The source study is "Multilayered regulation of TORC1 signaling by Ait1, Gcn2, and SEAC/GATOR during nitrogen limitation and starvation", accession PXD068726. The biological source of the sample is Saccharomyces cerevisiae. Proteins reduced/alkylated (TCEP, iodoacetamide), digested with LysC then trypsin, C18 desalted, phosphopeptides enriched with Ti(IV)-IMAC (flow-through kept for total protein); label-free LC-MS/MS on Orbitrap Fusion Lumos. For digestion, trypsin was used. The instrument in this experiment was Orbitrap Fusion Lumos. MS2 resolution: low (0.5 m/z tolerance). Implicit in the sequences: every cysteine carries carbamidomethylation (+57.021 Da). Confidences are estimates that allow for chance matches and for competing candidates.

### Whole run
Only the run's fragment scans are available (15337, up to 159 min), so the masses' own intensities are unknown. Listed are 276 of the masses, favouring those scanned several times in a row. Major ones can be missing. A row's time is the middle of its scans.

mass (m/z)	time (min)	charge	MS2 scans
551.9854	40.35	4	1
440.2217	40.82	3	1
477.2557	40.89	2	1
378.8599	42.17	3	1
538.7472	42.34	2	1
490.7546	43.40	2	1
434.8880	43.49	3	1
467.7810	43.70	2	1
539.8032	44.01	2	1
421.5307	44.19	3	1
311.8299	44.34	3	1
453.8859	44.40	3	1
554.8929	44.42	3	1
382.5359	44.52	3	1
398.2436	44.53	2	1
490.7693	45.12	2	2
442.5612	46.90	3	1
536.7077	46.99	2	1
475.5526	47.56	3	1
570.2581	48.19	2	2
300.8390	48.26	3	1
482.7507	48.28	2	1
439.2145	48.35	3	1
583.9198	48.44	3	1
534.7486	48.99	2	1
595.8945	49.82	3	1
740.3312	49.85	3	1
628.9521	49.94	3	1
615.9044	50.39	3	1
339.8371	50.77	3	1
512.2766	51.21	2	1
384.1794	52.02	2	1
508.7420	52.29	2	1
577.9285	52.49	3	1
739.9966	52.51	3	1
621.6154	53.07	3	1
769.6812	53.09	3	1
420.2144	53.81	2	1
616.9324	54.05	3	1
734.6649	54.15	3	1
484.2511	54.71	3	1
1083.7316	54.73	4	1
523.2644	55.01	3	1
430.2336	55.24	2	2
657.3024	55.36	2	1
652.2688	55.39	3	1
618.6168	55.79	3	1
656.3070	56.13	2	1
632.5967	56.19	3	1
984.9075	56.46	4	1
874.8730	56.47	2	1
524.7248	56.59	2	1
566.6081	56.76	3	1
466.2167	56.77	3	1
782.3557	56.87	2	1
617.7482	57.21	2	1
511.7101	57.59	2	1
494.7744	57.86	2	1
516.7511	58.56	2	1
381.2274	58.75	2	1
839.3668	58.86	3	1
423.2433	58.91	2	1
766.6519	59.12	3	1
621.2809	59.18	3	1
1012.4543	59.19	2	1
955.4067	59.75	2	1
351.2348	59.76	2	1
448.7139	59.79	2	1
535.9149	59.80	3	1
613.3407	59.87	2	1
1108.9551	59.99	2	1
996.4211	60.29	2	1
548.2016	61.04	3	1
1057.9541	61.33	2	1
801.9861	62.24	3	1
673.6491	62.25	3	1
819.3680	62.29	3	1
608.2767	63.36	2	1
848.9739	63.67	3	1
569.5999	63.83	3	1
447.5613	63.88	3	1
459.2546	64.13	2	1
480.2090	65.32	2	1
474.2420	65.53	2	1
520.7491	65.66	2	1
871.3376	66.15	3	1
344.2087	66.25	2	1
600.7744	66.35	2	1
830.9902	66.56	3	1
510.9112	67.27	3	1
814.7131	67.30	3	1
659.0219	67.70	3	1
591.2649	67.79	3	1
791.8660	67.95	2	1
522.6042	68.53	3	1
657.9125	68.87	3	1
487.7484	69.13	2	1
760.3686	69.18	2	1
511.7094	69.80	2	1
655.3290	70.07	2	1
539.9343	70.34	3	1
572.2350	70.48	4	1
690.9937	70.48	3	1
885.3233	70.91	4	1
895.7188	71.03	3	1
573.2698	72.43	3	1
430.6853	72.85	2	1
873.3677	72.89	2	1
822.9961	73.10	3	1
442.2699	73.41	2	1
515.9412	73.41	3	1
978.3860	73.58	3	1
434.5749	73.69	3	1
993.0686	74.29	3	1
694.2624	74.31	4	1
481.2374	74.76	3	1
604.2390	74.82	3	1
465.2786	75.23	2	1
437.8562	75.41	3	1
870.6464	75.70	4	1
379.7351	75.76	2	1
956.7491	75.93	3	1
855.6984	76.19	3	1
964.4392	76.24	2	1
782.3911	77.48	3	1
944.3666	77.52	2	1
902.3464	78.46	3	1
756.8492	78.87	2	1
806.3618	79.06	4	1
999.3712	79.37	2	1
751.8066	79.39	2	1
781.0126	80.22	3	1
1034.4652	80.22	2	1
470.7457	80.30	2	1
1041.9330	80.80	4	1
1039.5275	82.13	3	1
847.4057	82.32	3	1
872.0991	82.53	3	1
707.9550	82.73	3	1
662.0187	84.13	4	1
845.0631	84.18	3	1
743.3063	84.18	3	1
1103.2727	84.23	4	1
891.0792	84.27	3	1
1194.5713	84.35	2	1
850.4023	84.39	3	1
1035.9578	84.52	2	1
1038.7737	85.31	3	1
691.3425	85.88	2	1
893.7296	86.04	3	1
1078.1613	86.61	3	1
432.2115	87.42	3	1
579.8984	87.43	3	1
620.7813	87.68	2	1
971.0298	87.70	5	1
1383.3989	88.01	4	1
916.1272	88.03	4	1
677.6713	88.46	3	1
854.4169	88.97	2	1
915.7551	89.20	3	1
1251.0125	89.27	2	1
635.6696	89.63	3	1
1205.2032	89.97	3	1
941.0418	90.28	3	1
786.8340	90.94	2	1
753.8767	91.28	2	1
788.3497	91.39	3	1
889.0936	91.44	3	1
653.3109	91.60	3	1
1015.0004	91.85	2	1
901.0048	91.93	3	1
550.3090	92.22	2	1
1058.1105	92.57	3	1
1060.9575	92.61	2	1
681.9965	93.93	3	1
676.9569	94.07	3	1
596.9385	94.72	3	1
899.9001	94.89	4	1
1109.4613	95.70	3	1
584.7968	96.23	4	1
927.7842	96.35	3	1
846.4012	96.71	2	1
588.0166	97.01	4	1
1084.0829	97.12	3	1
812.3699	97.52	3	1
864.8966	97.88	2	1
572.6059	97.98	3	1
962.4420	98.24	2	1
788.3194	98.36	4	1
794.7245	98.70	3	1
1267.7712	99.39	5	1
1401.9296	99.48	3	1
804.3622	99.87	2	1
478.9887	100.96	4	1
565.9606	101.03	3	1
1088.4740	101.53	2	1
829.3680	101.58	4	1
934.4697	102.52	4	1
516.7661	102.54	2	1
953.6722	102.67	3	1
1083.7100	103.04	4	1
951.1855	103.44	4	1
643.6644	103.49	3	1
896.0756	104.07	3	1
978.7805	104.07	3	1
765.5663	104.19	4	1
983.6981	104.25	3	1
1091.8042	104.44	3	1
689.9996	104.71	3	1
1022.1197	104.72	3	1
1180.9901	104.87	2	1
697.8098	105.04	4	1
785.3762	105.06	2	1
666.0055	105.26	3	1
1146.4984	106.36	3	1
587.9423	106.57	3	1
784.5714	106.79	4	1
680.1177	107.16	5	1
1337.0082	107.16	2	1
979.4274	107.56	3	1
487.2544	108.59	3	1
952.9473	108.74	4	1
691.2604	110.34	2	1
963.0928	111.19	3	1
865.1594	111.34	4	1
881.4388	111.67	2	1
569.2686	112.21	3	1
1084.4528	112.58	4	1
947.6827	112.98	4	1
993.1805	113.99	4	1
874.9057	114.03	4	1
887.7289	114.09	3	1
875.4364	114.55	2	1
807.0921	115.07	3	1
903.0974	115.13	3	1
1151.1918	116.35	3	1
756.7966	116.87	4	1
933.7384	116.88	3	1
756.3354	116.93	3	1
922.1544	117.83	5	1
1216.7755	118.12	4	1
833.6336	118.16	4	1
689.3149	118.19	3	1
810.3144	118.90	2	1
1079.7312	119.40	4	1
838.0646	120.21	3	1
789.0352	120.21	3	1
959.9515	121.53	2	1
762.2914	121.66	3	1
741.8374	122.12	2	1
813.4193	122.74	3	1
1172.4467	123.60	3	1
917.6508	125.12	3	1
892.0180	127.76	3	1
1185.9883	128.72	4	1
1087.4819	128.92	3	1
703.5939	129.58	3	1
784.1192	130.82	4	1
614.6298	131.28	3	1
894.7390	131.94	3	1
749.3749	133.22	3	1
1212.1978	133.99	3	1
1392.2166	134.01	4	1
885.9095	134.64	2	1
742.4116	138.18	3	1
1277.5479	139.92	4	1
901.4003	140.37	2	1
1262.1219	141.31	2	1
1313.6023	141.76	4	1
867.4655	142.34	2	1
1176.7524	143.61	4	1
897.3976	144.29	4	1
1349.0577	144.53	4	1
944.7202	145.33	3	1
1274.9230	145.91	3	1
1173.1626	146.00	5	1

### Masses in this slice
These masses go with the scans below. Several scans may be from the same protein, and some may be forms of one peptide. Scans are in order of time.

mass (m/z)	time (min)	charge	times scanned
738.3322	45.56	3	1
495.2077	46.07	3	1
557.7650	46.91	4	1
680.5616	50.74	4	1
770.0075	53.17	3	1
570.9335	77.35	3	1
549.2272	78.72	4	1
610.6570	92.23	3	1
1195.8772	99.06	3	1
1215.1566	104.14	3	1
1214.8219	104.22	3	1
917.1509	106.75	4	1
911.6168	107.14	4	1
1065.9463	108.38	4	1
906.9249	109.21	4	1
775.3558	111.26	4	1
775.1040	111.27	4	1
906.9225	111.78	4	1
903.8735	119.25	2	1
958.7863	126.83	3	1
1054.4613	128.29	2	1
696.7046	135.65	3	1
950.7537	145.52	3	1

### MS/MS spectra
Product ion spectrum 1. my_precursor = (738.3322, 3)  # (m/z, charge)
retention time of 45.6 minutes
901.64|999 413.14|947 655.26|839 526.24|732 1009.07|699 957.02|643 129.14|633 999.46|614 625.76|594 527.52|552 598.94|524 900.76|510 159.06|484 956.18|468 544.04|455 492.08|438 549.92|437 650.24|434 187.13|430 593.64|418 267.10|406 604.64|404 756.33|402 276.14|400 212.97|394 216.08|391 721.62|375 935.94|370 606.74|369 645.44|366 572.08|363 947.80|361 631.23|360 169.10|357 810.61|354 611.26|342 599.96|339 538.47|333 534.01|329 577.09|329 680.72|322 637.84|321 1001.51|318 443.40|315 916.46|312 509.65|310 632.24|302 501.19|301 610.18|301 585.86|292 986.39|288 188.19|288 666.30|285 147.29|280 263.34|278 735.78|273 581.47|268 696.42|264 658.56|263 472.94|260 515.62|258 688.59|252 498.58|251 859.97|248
Matched peaks:
- y2, 276.14
- y3, 413.14
- y4, 526.24
- y5, 655.26
- y6, 756.33
- y8, 999.46
- b2, 187.13
- b16^2+, 900.76
- a2, 159.06
Peptide: VSQTGEKSES(ph)TNETEIHEK, outside chance / VSQTGEKS(ph)ESTNETEIHEK, outside chance / VSQTGEKSEST(ph)NETEIHEK, outside chance / VS(ph)QTGEKSESTNETEIHEK, outside chance
The doubt is over which residue is modified.

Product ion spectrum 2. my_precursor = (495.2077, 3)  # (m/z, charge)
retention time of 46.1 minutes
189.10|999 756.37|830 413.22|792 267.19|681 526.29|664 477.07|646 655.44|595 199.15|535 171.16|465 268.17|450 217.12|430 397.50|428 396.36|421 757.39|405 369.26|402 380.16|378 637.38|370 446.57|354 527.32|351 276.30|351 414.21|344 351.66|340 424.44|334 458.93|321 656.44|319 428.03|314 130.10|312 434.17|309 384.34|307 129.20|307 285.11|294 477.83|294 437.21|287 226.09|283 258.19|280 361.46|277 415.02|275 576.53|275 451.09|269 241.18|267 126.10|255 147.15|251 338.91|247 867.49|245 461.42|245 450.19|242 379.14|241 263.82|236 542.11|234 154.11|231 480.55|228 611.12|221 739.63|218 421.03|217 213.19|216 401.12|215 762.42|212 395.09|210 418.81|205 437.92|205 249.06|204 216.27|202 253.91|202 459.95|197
Matched peaks:
- y1, 147.15
- y2, 276.30
- y3, 413.22
- y4, 526.29
- y4^2+, 263.82
- y5, 655.44
- y6, 756.37
- b2, 217.12
- y2-18, 258.19
- y7-18, 867.49
- a2, 189.10
- y5 iso1, 656.44
- y6 iso1, 757.39
Peptide: SEST(ph)NETEIHEK, uncertain / SES(ph)TNETEIHEK, uncertain / SESTNET(ph)EIHEK, outside chance / S(ph)ESTNETEIHEK, outside chance
The doubt is over which residue is modified.

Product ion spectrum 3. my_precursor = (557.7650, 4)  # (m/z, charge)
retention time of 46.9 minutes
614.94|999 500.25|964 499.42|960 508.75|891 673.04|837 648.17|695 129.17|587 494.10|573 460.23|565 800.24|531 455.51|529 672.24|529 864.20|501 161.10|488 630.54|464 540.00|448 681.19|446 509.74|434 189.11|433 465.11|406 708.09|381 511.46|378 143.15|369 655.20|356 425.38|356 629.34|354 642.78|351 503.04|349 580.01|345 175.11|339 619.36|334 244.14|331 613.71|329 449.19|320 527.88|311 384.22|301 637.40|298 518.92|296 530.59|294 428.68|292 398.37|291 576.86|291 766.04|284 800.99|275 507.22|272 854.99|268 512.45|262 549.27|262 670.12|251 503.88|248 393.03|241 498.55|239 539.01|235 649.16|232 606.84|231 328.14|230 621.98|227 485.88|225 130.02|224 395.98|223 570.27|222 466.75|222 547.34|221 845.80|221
Matched peaks:
- y1, 175.11
- y4, 499.42
- y6^2+, 393.03
- y10^2+, 614.94
- y11^2+, 672.24
- y12^2+, 708.09
- b2, 189.11
- y5-18, 637.40
- a2, 161.10
Peptide: STSQKS(ph)DADDDTLERKPVR, favoured / STS(ph)QKSDADDDTLERKPVR, outside chance
The doubt is over which residue is modified.

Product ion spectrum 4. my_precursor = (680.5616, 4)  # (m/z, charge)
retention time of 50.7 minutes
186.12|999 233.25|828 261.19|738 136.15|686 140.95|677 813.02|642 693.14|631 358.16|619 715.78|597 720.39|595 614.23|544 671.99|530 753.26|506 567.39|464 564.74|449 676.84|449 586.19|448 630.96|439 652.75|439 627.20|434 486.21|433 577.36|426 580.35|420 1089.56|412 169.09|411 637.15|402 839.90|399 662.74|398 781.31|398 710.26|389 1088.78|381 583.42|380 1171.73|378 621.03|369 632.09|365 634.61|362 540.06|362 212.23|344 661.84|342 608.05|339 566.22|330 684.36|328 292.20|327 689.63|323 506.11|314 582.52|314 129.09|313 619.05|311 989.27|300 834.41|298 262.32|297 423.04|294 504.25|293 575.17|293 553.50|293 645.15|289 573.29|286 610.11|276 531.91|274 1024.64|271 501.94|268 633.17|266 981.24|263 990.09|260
Matched peaks:
- y2, 261.19
- y3, 358.16
- y4, 486.21
- y10, 1171.73
- y15^3+, 634.61
- b2, 186.12
- b6, 645.15
- b11^3+, 423.04
- y1-18, 129.09
- y18-98^2+, 1024.64
- Imm-Y, 136.15
Peptide: ANPYQASSYKRDS(ph)PSENEEKPNK, favoured / ANPYQASS(ph)YKRDSPSENEEKPNK, outside chance / ANPYQAS(ph)SYKRDSPSENEEKPNK, outside chance
The doubt is over which residue is modified.

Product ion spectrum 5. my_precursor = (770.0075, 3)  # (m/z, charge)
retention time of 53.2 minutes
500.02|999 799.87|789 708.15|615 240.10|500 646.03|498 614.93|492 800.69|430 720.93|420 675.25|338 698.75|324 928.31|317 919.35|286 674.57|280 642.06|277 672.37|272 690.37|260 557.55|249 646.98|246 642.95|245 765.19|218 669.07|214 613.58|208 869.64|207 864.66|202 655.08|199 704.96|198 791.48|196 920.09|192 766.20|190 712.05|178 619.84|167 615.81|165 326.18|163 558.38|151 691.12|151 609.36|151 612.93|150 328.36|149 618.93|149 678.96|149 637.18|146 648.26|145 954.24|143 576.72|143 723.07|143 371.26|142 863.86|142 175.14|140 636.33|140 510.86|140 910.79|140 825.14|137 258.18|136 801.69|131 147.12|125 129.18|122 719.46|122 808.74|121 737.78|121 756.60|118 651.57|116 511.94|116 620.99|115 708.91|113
Matched peaks:
- y1, 175.14
- y3, 371.26
- y8^2+, 500.02
- y9^2+, 557.55
- y10^2+, 614.93
- y11^2+, 672.37
- y12^2+, 708.15
- y13^3+, 510.86
- y14-98^2+, 799.87
- y16-98^2+, 928.31
Peptide: S(ph)TSQKS(ph)DADDDTLERKPVR, uncertain / ST(ph)SQKS(ph)DADDDTLERKPVR, outside chance / STS(ph)QKS(ph)DADDDTLERKPVR, outside chance
The doubt is over which residue is modified.

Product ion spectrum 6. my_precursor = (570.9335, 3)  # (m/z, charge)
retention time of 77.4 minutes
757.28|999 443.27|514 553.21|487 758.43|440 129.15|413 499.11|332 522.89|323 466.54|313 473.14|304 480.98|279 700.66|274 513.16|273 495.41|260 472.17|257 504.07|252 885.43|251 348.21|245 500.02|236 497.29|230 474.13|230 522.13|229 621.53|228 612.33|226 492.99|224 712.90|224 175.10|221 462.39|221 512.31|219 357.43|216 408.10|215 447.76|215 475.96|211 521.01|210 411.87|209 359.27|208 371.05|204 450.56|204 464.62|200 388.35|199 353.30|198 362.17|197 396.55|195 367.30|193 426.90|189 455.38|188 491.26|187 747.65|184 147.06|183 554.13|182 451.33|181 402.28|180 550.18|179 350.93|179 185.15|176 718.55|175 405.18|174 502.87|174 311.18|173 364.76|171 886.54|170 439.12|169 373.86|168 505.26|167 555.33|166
Matched peaks:
- y1, 175.10
- y3, 359.27
- y4, 474.13
- y7, 757.28
- y8, 885.43
- y8^2+, 443.27
- y11^2+, 621.53
- b7-98^2+, 364.76
- b9-18^2+, 497.29
- y7 iso1, 758.43
- y8 iso1, 886.54
Peptide: TS(ph)SNNELKGPEDLAR, uncertain / TSS(ph)NNELKGPEDLAR, outside chance / T(ph)SSNNELKGPEDLAR, outside chance
The doubt is over which residue is modified.

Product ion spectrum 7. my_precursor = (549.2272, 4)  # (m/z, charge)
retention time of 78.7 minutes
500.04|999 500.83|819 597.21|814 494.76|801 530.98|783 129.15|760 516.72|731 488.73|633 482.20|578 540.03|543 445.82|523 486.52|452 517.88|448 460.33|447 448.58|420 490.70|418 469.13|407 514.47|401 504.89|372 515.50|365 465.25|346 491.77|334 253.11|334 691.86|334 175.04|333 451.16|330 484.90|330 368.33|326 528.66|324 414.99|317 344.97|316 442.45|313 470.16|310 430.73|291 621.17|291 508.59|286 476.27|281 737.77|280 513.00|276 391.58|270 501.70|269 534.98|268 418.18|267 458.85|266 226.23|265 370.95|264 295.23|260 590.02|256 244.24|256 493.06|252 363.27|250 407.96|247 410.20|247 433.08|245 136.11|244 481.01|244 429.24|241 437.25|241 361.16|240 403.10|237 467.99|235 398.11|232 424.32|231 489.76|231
Matched peaks: nothing assigned
Peptide: unknown

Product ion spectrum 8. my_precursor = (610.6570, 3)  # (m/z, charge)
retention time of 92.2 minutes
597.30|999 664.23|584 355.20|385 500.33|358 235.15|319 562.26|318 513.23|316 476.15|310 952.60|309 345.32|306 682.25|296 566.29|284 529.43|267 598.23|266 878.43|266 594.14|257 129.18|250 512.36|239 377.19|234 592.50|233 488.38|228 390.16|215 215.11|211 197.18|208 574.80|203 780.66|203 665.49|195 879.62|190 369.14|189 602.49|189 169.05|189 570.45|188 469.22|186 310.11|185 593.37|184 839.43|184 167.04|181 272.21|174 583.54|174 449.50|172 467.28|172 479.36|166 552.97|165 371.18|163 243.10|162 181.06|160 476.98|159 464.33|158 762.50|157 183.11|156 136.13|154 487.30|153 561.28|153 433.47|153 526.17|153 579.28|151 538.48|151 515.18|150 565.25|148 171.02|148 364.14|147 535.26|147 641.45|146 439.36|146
Matched peaks:
- y4, 500.33
- y5, 597.30
- y7, 839.43
- y8, 952.60
- y10^2+, 574.80
- b5, 515.18
- b6, 682.25
- b7^2+, 390.16
- b8, 878.43
- b15^3+, 562.26
- y5-18, 579.28
- b6-18, 664.23
- b9-18^2+ or a5, 487.30
- y5 iso1, 598.23
- b8 iso1, 879.62
Peptide: KSSLVS(ph)PVLEIPHESK, favoured / KS(ph)SLVSPVLEIPHESK, outside chance / KSS(ph)LVSPVLEIPHESK, outside chance
The doubt is over which residue is modified.

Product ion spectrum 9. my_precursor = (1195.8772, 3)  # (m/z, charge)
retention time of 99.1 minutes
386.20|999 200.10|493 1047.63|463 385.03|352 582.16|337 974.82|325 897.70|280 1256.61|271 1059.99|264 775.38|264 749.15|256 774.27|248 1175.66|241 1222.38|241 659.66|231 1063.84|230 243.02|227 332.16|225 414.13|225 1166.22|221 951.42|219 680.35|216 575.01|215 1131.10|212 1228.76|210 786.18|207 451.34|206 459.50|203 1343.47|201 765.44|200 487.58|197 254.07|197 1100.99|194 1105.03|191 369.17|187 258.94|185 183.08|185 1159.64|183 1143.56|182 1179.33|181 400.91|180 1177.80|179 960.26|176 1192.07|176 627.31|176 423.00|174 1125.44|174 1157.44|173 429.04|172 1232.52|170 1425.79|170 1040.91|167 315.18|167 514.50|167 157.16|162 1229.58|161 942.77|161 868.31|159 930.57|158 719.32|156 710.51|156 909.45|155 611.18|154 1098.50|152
Matched peaks:
- y3, 386.20
- y5, 627.31
- y6, 774.27
- y9, 1047.63
- y10, 1175.66
- y12, 1425.79
- y21^2+, 1222.38
- y23^2+, 1343.47
- b2, 243.02
- b7, 786.18
- b10, 1143.56
- b11, 1256.61
- y1-18, 157.16
- y3-17, 369.17
- b10-18, 1125.44
Peptide: NKVEGEENENIPSNDPAYCSYQGTDFQIPNR, probable

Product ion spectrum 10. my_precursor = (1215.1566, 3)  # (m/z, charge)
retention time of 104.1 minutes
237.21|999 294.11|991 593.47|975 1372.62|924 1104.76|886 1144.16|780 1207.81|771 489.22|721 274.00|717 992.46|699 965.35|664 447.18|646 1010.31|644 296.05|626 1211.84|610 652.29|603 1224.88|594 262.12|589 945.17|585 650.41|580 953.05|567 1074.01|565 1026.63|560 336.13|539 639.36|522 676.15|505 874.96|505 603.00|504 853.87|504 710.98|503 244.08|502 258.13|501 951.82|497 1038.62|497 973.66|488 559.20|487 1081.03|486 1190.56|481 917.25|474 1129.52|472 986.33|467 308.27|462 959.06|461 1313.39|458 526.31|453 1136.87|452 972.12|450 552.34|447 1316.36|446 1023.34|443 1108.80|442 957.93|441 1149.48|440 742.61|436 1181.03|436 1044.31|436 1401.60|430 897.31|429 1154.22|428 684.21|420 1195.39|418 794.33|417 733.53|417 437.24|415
Matched peaks:
- y2, 262.12
- y4, 447.18
- y6, 676.15
- y9, 1010.31
- y12, 1372.62
- b2, 237.21
- b3, 294.11
Peptide: VHGISVS(ph)ADFDSDNEDNEDGSFSQNGYNDNASR via the M+1 peak, outside chance / VHGIS(ph)VSADFDSDNEDNEDGSFSQNGYNDNASR via the M+1 peak, outside chance / VHGISVSADFDS(ph)DNEDNEDGSFSQNGYNDNASR via the M+1 peak, outside chance / VHGISVSADFDSDNEDNEDGS(ph)FSQNGYNDNASR via the M+1 peak, outside chance
The doubt is over which residue is modified.

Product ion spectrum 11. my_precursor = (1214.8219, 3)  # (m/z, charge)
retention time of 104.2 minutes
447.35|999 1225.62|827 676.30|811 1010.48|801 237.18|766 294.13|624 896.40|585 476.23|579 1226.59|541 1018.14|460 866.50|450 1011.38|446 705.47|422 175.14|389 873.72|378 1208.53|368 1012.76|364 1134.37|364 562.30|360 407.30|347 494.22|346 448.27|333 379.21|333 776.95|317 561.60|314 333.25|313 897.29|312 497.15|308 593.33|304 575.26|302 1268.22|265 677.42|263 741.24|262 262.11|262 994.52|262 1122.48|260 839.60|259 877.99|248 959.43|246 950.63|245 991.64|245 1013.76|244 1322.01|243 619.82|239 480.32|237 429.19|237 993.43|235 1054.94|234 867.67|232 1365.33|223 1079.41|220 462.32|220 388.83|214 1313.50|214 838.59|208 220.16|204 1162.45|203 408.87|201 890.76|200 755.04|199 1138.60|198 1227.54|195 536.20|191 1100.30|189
Matched peaks:
- y1, 175.14
- y2, 262.11
- y3, 333.25
- y4, 447.35
- y5, 562.30
- y6, 676.30
- y8, 896.40
- y9, 1010.48
- y10, 1138.60
- y11, 1225.62
- b2, 237.18
- b3, 294.13
- b4, 407.30
- b5, 494.22
- b6, 593.33
- b9, 866.50
- y4-18, 429.19
- y9-17, 993.43
- b19-18^2+, 1054.94
- b24-98^2+, 1268.22
- y4 iso1, 448.27
- y6 iso1, 677.42
- b9 iso1, 867.67
- y8 iso1, 897.29
- y9 iso1, 1011.38
- y11 iso1, 1226.59
Peptide: VHGISVSADFDS(ph)DNEDNEDGSFSQNGYNDNASR, uncertain / VHGISVSADFDSDNEDNEDGS(ph)FSQNGYNDNASR, outside chance / VHGISVS(ph)ADFDSDNEDNEDGSFSQNGYNDNASR, outside chance
The doubt is over which residue is modified.

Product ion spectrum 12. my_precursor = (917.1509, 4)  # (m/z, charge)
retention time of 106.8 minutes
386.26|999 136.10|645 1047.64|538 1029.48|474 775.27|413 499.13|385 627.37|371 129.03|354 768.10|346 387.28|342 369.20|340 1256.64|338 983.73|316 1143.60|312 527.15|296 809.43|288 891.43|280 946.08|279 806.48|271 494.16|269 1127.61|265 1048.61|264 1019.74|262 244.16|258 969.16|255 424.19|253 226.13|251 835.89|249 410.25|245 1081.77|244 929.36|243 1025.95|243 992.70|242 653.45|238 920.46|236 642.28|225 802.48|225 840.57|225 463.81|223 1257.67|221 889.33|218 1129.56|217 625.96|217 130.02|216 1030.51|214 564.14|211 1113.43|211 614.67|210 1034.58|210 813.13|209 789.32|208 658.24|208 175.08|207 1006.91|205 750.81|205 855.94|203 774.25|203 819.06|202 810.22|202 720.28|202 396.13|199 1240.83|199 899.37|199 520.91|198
Matched peaks:
- y1, 175.08
- y3, 386.26
- y5, 627.37
- y9, 1047.64
- y18^2+, 1113.43
- b9, 1029.48
- b10, 1143.60
- b11, 1256.64
- y3-17, 369.20
- b2-17, 226.13
- Imm-Y, 136.10
- y3 iso1, 387.28
- y9 iso1, 1048.61
- b11 iso1, 1257.67
Peptide: NKVEGEENENIPSNDPAYCS(ph)YQGTDFQIPNR, outside chance / NKVEGEENENIPSNDPAY(ph)CSYQGTDFQIPNR, outside chance / NKVEGEENENIPSNDPAYCSY(ph)QGTDFQIPNR, outside chance / NKVEGEENENIPS(ph)NDPAYCSYQGTDFQIPNR, outside chance
The doubt is over which residue is modified.

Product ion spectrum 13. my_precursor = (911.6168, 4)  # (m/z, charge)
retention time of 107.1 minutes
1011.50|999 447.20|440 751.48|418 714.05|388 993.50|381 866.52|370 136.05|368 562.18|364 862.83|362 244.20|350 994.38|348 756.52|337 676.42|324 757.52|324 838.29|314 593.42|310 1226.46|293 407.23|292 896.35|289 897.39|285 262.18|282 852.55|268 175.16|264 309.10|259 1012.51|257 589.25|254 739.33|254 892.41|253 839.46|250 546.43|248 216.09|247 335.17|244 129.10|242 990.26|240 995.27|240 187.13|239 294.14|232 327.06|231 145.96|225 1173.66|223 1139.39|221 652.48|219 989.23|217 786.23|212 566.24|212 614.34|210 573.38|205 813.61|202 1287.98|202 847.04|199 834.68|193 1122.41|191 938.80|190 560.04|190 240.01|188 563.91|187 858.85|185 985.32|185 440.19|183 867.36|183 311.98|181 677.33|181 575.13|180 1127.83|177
Matched peaks:
- y1, 175.16
- y2, 262.18
- y4, 447.20
- y5, 562.18
- y6, 676.42
- y8, 896.35
- y9, 1011.50
- y10, 1139.39
- y11, 1226.46
- y17^2+, 938.80
- b3, 294.14
- b4, 407.23
- b6, 593.42
- b8, 751.48
- b9, 866.52
- y2-18, 244.20
- b14-98^2+, 714.05
- Imm-Y, 136.05
- y6 iso1, 677.33
- b9 iso1, 867.36
- y9 iso1, 1012.51
Peptide: VHGISVSADFDS(ph)DNEDNEDGSFSQN(deam)GYNDNASR, probable / VHGISVSADFDS(ph)DNEDNEDGSFSQNGYN(deam)DNASR, outside chance

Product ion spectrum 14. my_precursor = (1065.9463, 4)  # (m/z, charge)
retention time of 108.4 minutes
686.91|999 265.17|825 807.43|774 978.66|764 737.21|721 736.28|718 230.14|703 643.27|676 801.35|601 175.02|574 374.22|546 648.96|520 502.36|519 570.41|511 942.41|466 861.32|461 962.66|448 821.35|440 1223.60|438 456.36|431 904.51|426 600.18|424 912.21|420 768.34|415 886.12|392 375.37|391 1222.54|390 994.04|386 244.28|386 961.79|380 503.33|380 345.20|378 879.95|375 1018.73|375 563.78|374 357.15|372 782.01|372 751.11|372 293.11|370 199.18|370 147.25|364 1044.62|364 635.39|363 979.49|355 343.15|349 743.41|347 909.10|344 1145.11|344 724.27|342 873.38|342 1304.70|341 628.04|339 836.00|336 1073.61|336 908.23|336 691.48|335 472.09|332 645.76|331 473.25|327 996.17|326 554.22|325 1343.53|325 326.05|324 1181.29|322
Matched peaks:
- y1, 175.02
- y3, 374.22
- y4, 502.36
- y6, 736.28
- y7, 807.43
- y9, 978.66
- y11, 1222.54
- y9 iso1, 979.49
Peptide: DTSNNNNS(ph)NVNDEDNDLLTQDNNPQTADEGNASFQAQR via the M+1 peak, outside chance / DTSNNNNSNVNDEDNDLLT(ph)QDNNPQTADEGNASFQAQR via the M+1 peak, outside chance / DT(ph)SNNNNSNVNDEDNDLLTQDNNPQTADEGNASFQAQR via the M+1 peak, outside chance / DTS(ph)NNNNSNVNDEDNDLLTQDNNPQTADEGNASFQAQR via the M+1 peak, outside chance
The doubt is over which residue is modified.

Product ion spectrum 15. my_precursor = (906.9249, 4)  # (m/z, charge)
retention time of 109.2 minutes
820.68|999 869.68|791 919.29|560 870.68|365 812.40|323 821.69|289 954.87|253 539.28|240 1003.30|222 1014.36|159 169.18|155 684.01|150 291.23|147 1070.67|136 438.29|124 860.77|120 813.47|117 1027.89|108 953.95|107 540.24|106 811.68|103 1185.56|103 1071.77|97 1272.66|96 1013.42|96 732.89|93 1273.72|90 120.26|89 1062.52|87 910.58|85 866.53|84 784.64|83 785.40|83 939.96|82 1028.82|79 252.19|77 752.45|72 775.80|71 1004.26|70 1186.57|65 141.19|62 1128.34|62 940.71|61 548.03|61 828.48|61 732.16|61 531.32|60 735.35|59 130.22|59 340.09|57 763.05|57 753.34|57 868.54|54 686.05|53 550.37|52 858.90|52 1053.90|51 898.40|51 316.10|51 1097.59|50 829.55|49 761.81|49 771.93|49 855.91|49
Matched peaks:
- y3, 291.23
- y4, 438.29
- y5, 539.28
- y7, 752.45
- y8, 866.53
- y9, 1013.42
- y10, 1070.67
- y11, 1185.56
- y12, 1272.66
- b13^2+, 732.89
- b16^2+, 869.68
- b17^2+, 919.29
- b19^2+, 1003.30
- y1-17, 130.22
- y7-17, 735.35
- b13-98^2+, 684.01
- b15-98^2+, 763.05
- b16-98^2+, 820.68
- b19-98^2+, 953.95
- b22-98^2+, 1128.34
- Imm-F, 120.26
- y5 iso1, 540.24
- y10 iso1, 1071.77
- y11 iso1, 1186.57
- y12 iso1, 1273.72
Peptide: RSNGQSLS(ph)PVRSDSADVPAFSNSN(deam)GFNNVTFGSK, uncertain / RSN(deam)GQSLS(ph)PVRSDSADVPAFSNSNGFNNVTFGSK, outside chance

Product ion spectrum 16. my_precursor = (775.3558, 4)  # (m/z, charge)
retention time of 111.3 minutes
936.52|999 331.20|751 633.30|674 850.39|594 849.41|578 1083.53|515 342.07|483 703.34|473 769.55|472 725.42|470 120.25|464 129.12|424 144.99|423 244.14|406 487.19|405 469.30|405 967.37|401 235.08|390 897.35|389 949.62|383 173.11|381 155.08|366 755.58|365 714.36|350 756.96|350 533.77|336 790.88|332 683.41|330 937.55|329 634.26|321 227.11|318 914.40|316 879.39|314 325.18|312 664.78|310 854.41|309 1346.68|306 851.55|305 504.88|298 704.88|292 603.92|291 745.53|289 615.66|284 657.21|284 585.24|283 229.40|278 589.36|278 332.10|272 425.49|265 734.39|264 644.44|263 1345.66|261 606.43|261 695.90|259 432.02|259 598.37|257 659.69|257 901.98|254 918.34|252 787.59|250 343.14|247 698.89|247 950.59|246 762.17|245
Matched peaks:
- y3, 331.20
- y6, 633.30
- y8, 849.41
- y8^2+, 425.49
- y9, 936.52
- y10, 1083.53
- y12, 1345.66
- y16^2+, 918.34
- y17^2+, 967.37
- b2, 173.11
- y1-18, 129.12
- y14-18^2+, 787.59
- b2-18, 155.08
- b14-98^2+, 704.88
- Imm-F, 120.25
- y6 iso1, 634.26
- y9 iso1, 937.55
Peptide: ATST(ph)PGQGKQEPEDFVDFFSSESSKPSK via the M+1 peak, favoured / ATS(ph)TPGQGKQEPEDFVDFFSSESSKPSK via the M+1 peak, outside chance
The doubt is over which residue is modified.

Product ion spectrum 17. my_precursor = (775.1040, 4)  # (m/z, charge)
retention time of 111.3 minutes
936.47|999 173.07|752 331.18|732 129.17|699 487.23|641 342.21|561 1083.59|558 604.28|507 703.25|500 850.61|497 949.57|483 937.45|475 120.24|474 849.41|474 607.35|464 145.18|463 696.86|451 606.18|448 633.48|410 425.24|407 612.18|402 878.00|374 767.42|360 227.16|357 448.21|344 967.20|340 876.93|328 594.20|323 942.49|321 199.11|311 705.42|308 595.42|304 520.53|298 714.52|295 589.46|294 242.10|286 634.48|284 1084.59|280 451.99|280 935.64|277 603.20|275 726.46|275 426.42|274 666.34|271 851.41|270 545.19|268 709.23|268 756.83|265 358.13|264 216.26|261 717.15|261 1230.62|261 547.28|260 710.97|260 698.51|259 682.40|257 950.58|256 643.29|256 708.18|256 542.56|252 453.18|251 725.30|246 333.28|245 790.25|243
Matched peaks:
- y3, 331.18
- y6, 633.48
- y8, 849.41
- y8^2+, 425.24
- y9, 936.47
- y10, 1083.59
- y10^2+, 542.56
- y11, 1230.62
- y17^2+, 967.20
- b2, 173.07
- b16^2+, 876.93
- y1-18, 129.17
- b3-18, 242.10
- a2, 145.18
- Imm-F, 120.24
- y9 iso1, 937.45
- y10 iso1, 1084.59
Peptide: ATST(ph)PGQGKQEPEDFVDFFSSESSKPSK, uncertain / ATS(ph)TPGQGKQEPEDFVDFFSSESSKPSK, outside chance
The doubt is over which residue is modified.

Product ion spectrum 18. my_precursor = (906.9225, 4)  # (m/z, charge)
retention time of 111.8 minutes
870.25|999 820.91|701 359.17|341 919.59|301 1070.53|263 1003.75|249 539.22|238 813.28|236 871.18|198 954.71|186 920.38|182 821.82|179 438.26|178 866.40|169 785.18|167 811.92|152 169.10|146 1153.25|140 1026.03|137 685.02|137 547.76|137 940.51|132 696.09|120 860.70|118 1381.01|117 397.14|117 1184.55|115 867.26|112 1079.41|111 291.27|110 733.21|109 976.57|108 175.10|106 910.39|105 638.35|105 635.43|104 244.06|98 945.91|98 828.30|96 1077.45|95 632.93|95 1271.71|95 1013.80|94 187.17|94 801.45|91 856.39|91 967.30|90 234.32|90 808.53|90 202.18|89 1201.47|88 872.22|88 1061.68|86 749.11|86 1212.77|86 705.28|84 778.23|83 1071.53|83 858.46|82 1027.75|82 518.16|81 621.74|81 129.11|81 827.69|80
Matched peaks:
- y3, 291.27
- y4, 438.26
- y5, 539.22
- y6, 638.35
- y8, 866.40
- y10, 1070.53
- y11, 1184.55
- y12, 1271.71
- b2, 244.06
- b3, 359.17
- b17^2+, 919.59
- b19^2+, 1003.75
- b20^2+, 1077.45
- b16-98^2+, 820.91
- b19-98^2+, 954.71
- a1 or y1-18, 129.11
- b16^2+ or b17-98^2+, 870.25
- b9-98 or b17-18^2+, 910.39
- y8 iso1, 867.26
Peptide: RSN(deam)GQSLS(ph)PVRSDSADVPAFSNSNGFNNVTFGSK, probable

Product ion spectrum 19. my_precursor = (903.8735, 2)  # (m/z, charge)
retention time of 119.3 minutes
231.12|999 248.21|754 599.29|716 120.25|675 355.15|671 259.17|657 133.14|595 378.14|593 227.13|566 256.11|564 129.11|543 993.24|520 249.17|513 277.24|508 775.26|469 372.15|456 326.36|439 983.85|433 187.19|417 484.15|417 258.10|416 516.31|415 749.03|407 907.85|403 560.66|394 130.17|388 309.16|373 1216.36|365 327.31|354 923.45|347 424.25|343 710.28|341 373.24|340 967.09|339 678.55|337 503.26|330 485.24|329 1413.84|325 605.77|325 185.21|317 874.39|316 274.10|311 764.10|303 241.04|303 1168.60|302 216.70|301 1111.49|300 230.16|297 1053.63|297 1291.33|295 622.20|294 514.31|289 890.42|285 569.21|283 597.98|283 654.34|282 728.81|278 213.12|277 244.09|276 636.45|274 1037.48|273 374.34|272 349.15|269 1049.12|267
Matched peaks:
- y1, 133.14
- y2, 248.21
- b3, 424.25
- b10, 1168.60
- y2-18, 230.16
- b3-98, 326.36
- b4-18, 503.26
- b8-18, 890.42
- b9-98, 923.45
- y5-17 or a5, 622.20
- Imm-F, 120.25
Peptide: KNT(ph)PENGSLFEFDDN, probable / KNTPENGS(ph)LFEFDDN, outside chance
The doubt is over which residue is modified.

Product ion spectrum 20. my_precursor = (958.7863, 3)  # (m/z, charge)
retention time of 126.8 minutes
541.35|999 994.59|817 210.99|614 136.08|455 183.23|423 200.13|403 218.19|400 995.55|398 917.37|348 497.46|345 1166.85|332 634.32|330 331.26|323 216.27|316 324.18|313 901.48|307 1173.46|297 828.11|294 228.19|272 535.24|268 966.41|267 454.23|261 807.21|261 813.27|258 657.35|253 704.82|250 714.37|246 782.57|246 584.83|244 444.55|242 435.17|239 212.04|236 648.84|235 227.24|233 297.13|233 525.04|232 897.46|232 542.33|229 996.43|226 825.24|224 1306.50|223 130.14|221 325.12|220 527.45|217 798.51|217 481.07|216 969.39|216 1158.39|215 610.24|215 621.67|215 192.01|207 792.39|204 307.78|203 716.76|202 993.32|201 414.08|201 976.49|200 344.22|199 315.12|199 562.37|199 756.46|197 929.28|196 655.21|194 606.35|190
Matched peaks:
- y2, 218.19
- y3, 331.26
- y5, 541.35
- y8, 897.46
- y9, 994.59
- y21^2+, 1173.46
- b2, 228.19
- b3, 315.12
- y1-17, 130.14
- b3-18, 297.13
- a2 or y2-18, 200.13
- Imm-Y, 136.08
- y5 iso1, 542.33
- y9 iso1, 995.55
Peptide: VQSQSNYGIYS(ph)SDAQGDPNLEPLIAK, outside chance / VQSQSNYGIYSS(ph)DAQGDPNLEPLIAK, outside chance / VQSQS(ph)NYGIYSSDAQGDPNLEPLIAK, outside chance / VQS(ph)QSNYGIYSSDAQGDPNLEPLIAK, outside chance
The doubt is over which residue is modified.

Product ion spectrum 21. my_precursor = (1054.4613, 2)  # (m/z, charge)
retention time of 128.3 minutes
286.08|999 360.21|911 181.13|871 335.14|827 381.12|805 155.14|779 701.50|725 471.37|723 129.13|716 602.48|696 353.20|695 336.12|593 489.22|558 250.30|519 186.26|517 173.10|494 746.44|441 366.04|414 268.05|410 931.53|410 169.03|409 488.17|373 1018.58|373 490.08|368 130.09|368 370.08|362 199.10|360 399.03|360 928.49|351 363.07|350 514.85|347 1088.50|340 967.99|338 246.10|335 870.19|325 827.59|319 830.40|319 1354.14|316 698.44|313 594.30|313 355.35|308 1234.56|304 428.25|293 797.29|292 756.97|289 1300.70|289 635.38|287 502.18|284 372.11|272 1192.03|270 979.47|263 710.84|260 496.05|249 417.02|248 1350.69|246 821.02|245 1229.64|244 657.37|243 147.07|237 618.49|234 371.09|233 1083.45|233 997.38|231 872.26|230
Matched peaks:
- y1, 147.07
- y2, 246.10
- y3, 360.21
- y4, 489.22
- y5, 602.48
- y6, 701.50
- y7, 830.40
- y8, 931.53
- y9, 1018.58
- y11, 1234.56
- y1-18, 129.13
- b2-18, 199.10
- b3-98, 286.08
- b3-18, 366.04
Peptide: ESS(ph)IFDDTDSTEVLENVK, uncertain / ES(ph)SIFDDTDSTEVLENVK, outside chance / ESSIFDDT(ph)DSTEVLENVK, outside chance
The doubt is over which residue is modified.

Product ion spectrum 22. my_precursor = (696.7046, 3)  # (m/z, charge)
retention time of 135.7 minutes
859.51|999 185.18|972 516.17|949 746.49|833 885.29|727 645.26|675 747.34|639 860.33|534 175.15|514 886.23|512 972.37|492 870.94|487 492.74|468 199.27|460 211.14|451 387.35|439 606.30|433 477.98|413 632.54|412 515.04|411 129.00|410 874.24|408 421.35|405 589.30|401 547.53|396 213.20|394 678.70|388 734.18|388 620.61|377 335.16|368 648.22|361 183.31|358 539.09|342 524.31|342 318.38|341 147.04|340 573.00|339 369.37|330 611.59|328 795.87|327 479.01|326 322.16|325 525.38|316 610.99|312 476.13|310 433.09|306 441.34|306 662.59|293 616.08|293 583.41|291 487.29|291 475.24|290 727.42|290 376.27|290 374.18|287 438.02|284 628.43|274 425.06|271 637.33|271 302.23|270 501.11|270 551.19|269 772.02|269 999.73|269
Matched peaks:
- y1, 175.15
- y3, 387.35
- y4, 516.17
- y6, 746.49
- y6^2+, 374.18
- y7, 859.51
- y8, 972.37
- y8^2+, 487.29
- b2, 213.20
- b10^2+, 515.04
- b13-18^2+, 662.59
- a2, 185.18
- y5 or b6, 645.26
- y7 iso1, 860.33
Peptide: VIPPAS(ph)PSQASILTEEVIR via the M+1 peak, favoured / VIPPASPSQAS(ph)ILTEEVIR via the M+1 peak, outside chance / VIPPASPS(ph)QASILTEEVIR via the M+1 peak, outside chance
The doubt is over which residue is modified.

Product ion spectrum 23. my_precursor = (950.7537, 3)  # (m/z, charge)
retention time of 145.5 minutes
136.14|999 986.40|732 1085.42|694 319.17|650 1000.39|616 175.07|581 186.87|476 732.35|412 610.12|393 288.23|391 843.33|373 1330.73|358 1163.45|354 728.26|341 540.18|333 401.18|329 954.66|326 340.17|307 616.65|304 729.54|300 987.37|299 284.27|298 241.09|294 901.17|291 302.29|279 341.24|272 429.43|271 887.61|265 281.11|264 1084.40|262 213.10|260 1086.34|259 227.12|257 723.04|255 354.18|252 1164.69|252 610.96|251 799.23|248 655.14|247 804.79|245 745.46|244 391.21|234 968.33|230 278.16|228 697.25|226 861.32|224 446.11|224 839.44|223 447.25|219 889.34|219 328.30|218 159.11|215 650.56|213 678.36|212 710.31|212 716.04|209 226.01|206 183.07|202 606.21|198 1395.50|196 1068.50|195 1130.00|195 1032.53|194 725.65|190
Matched peaks:
- y1, 175.07
- y2, 288.23
- y3, 401.18
- y5, 697.25
- b2, 159.11
- b10, 1000.39
- b11, 1163.45
- b17^2+, 954.66
- Imm-Y, 136.14
Peptide: TGLNGDDPDDYYLNLNQDEES(ph)LLR via the M+1 peak, probable

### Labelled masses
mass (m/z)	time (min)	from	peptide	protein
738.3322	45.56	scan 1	VSQTGEKSES(ph)TNETEIHEK (only a guess)	ALR1, if the peptide is right
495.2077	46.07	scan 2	SEST(ph)NETEIHEK (site uncertain)	ALR1
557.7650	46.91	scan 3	STSQKS(ph)DADDDTLERKPVR (site uncertain)	ALR1
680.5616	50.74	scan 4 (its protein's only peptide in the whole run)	ANPYQASSYKRDS(ph)PSENEEKPNK (site uncertain)	THO2 (rests on one peptide)
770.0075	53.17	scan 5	S(ph)TSQKS(ph)DADDDTLERKPVR (site uncertain)	ALR1
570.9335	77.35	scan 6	TS(ph)SNNELKGPEDLAR (site uncertain)	SNU66
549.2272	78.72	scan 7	unlabelled	-
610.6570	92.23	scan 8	KSSLVS(ph)PVLEIPHESK (site uncertain)	ALR1
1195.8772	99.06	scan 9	NKVEGEENENIPSNDPAYCSYQGTDFQIPNR	ALR1
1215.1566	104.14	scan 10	VHGISVS(ph)ADFDSDNEDNEDGSFSQNGYNDNASR via the M+1 peak (only a guess)	ENT3, if the peptide is right
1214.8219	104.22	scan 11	VHGISVSADFDS(ph)DNEDNEDGSFSQNGYNDNASR (site uncertain)	ENT3
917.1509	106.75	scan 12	NKVEGEENENIPSNDPAYCS(ph)YQGTDFQIPNR (site uncertain)	ALR1
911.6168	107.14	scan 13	VHGISVSADFDS(ph)DNEDNEDGSFSQN(deam)GYNDNASR	ENT3
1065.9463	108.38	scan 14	DTSNNNNS(ph)NVNDEDNDLLTQDNNPQTADEGNASFQAQR via the M+1 peak (only a guess)	RAP1, if the peptide is right
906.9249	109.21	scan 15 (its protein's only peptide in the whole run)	RSNGQSLS(ph)PVRSDSADVPAFSNSN(deam)GFNNVTFGSK (only a guess)	NUP53, if the peptide is right (rests on one peptide)
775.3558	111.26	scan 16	ATST(ph)PGQGKQEPEDFVDFFSSESSKPSK via the M+1 peak (site uncertain)	ENT3
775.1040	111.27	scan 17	ATST(ph)PGQGKQEPEDFVDFFSSESSKPSK (site uncertain)	ENT3
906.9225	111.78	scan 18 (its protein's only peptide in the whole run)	RSN(deam)GQSLS(ph)PVRSDSADVPAFSNSNGFNNVTFGSK	NUP53 (rests on one peptide)
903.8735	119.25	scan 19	KNT(ph)PENGSLFEFDDN (site uncertain)	SNU66
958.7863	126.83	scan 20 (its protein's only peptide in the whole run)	VQSQSNYGIYS(ph)SDAQGDPNLEPLIAK (only a guess)	NUT1, if the peptide is right (rests on one peptide)
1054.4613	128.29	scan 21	ESS(ph)IFDDTDSTEVLENVK (site uncertain)	SNU66
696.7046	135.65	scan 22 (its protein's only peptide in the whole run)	VIPPAS(ph)PSQASILTEEVIR via the M+1 peak (site uncertain)	THO2 (rests on one peptide)
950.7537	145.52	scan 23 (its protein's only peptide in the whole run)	TGLNGDDPDDYYLNLNQDEES(ph)LLR via the M+1 peak	CHS3 (rests on one peptide)

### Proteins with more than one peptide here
- Scans 2, 3, 5, 8, 9 and 12: 4 peptides of Magnesium transporter ALR1 (ALR1, Q08269). These scans cover residues 183-198, 231-249, 355-366 and 387-417 of its 859 residues. Scan 1 may belong here too.
- Scans 4 and 22: 2 peptides of THO complex subunit 2 (THO2, P53552). These scans cover residues 17-35 and 1514-1536 of its 1597 residues.
- Scans 6, 19 and 21: 3 peptides of 66 kDa U4/U6.U5 small nuclear ribonucleoprotein component (SNU66, Q12420). These scans cover residues 166-183, 330-344 and 573-587 of its 587 residues.
- Scans 11, 13, 16 and 17: 2 peptides of Epsin-3 (ENT3, P47160). These scans cover residues 192-252 of its 408 residues. Scan 10 may belong here too.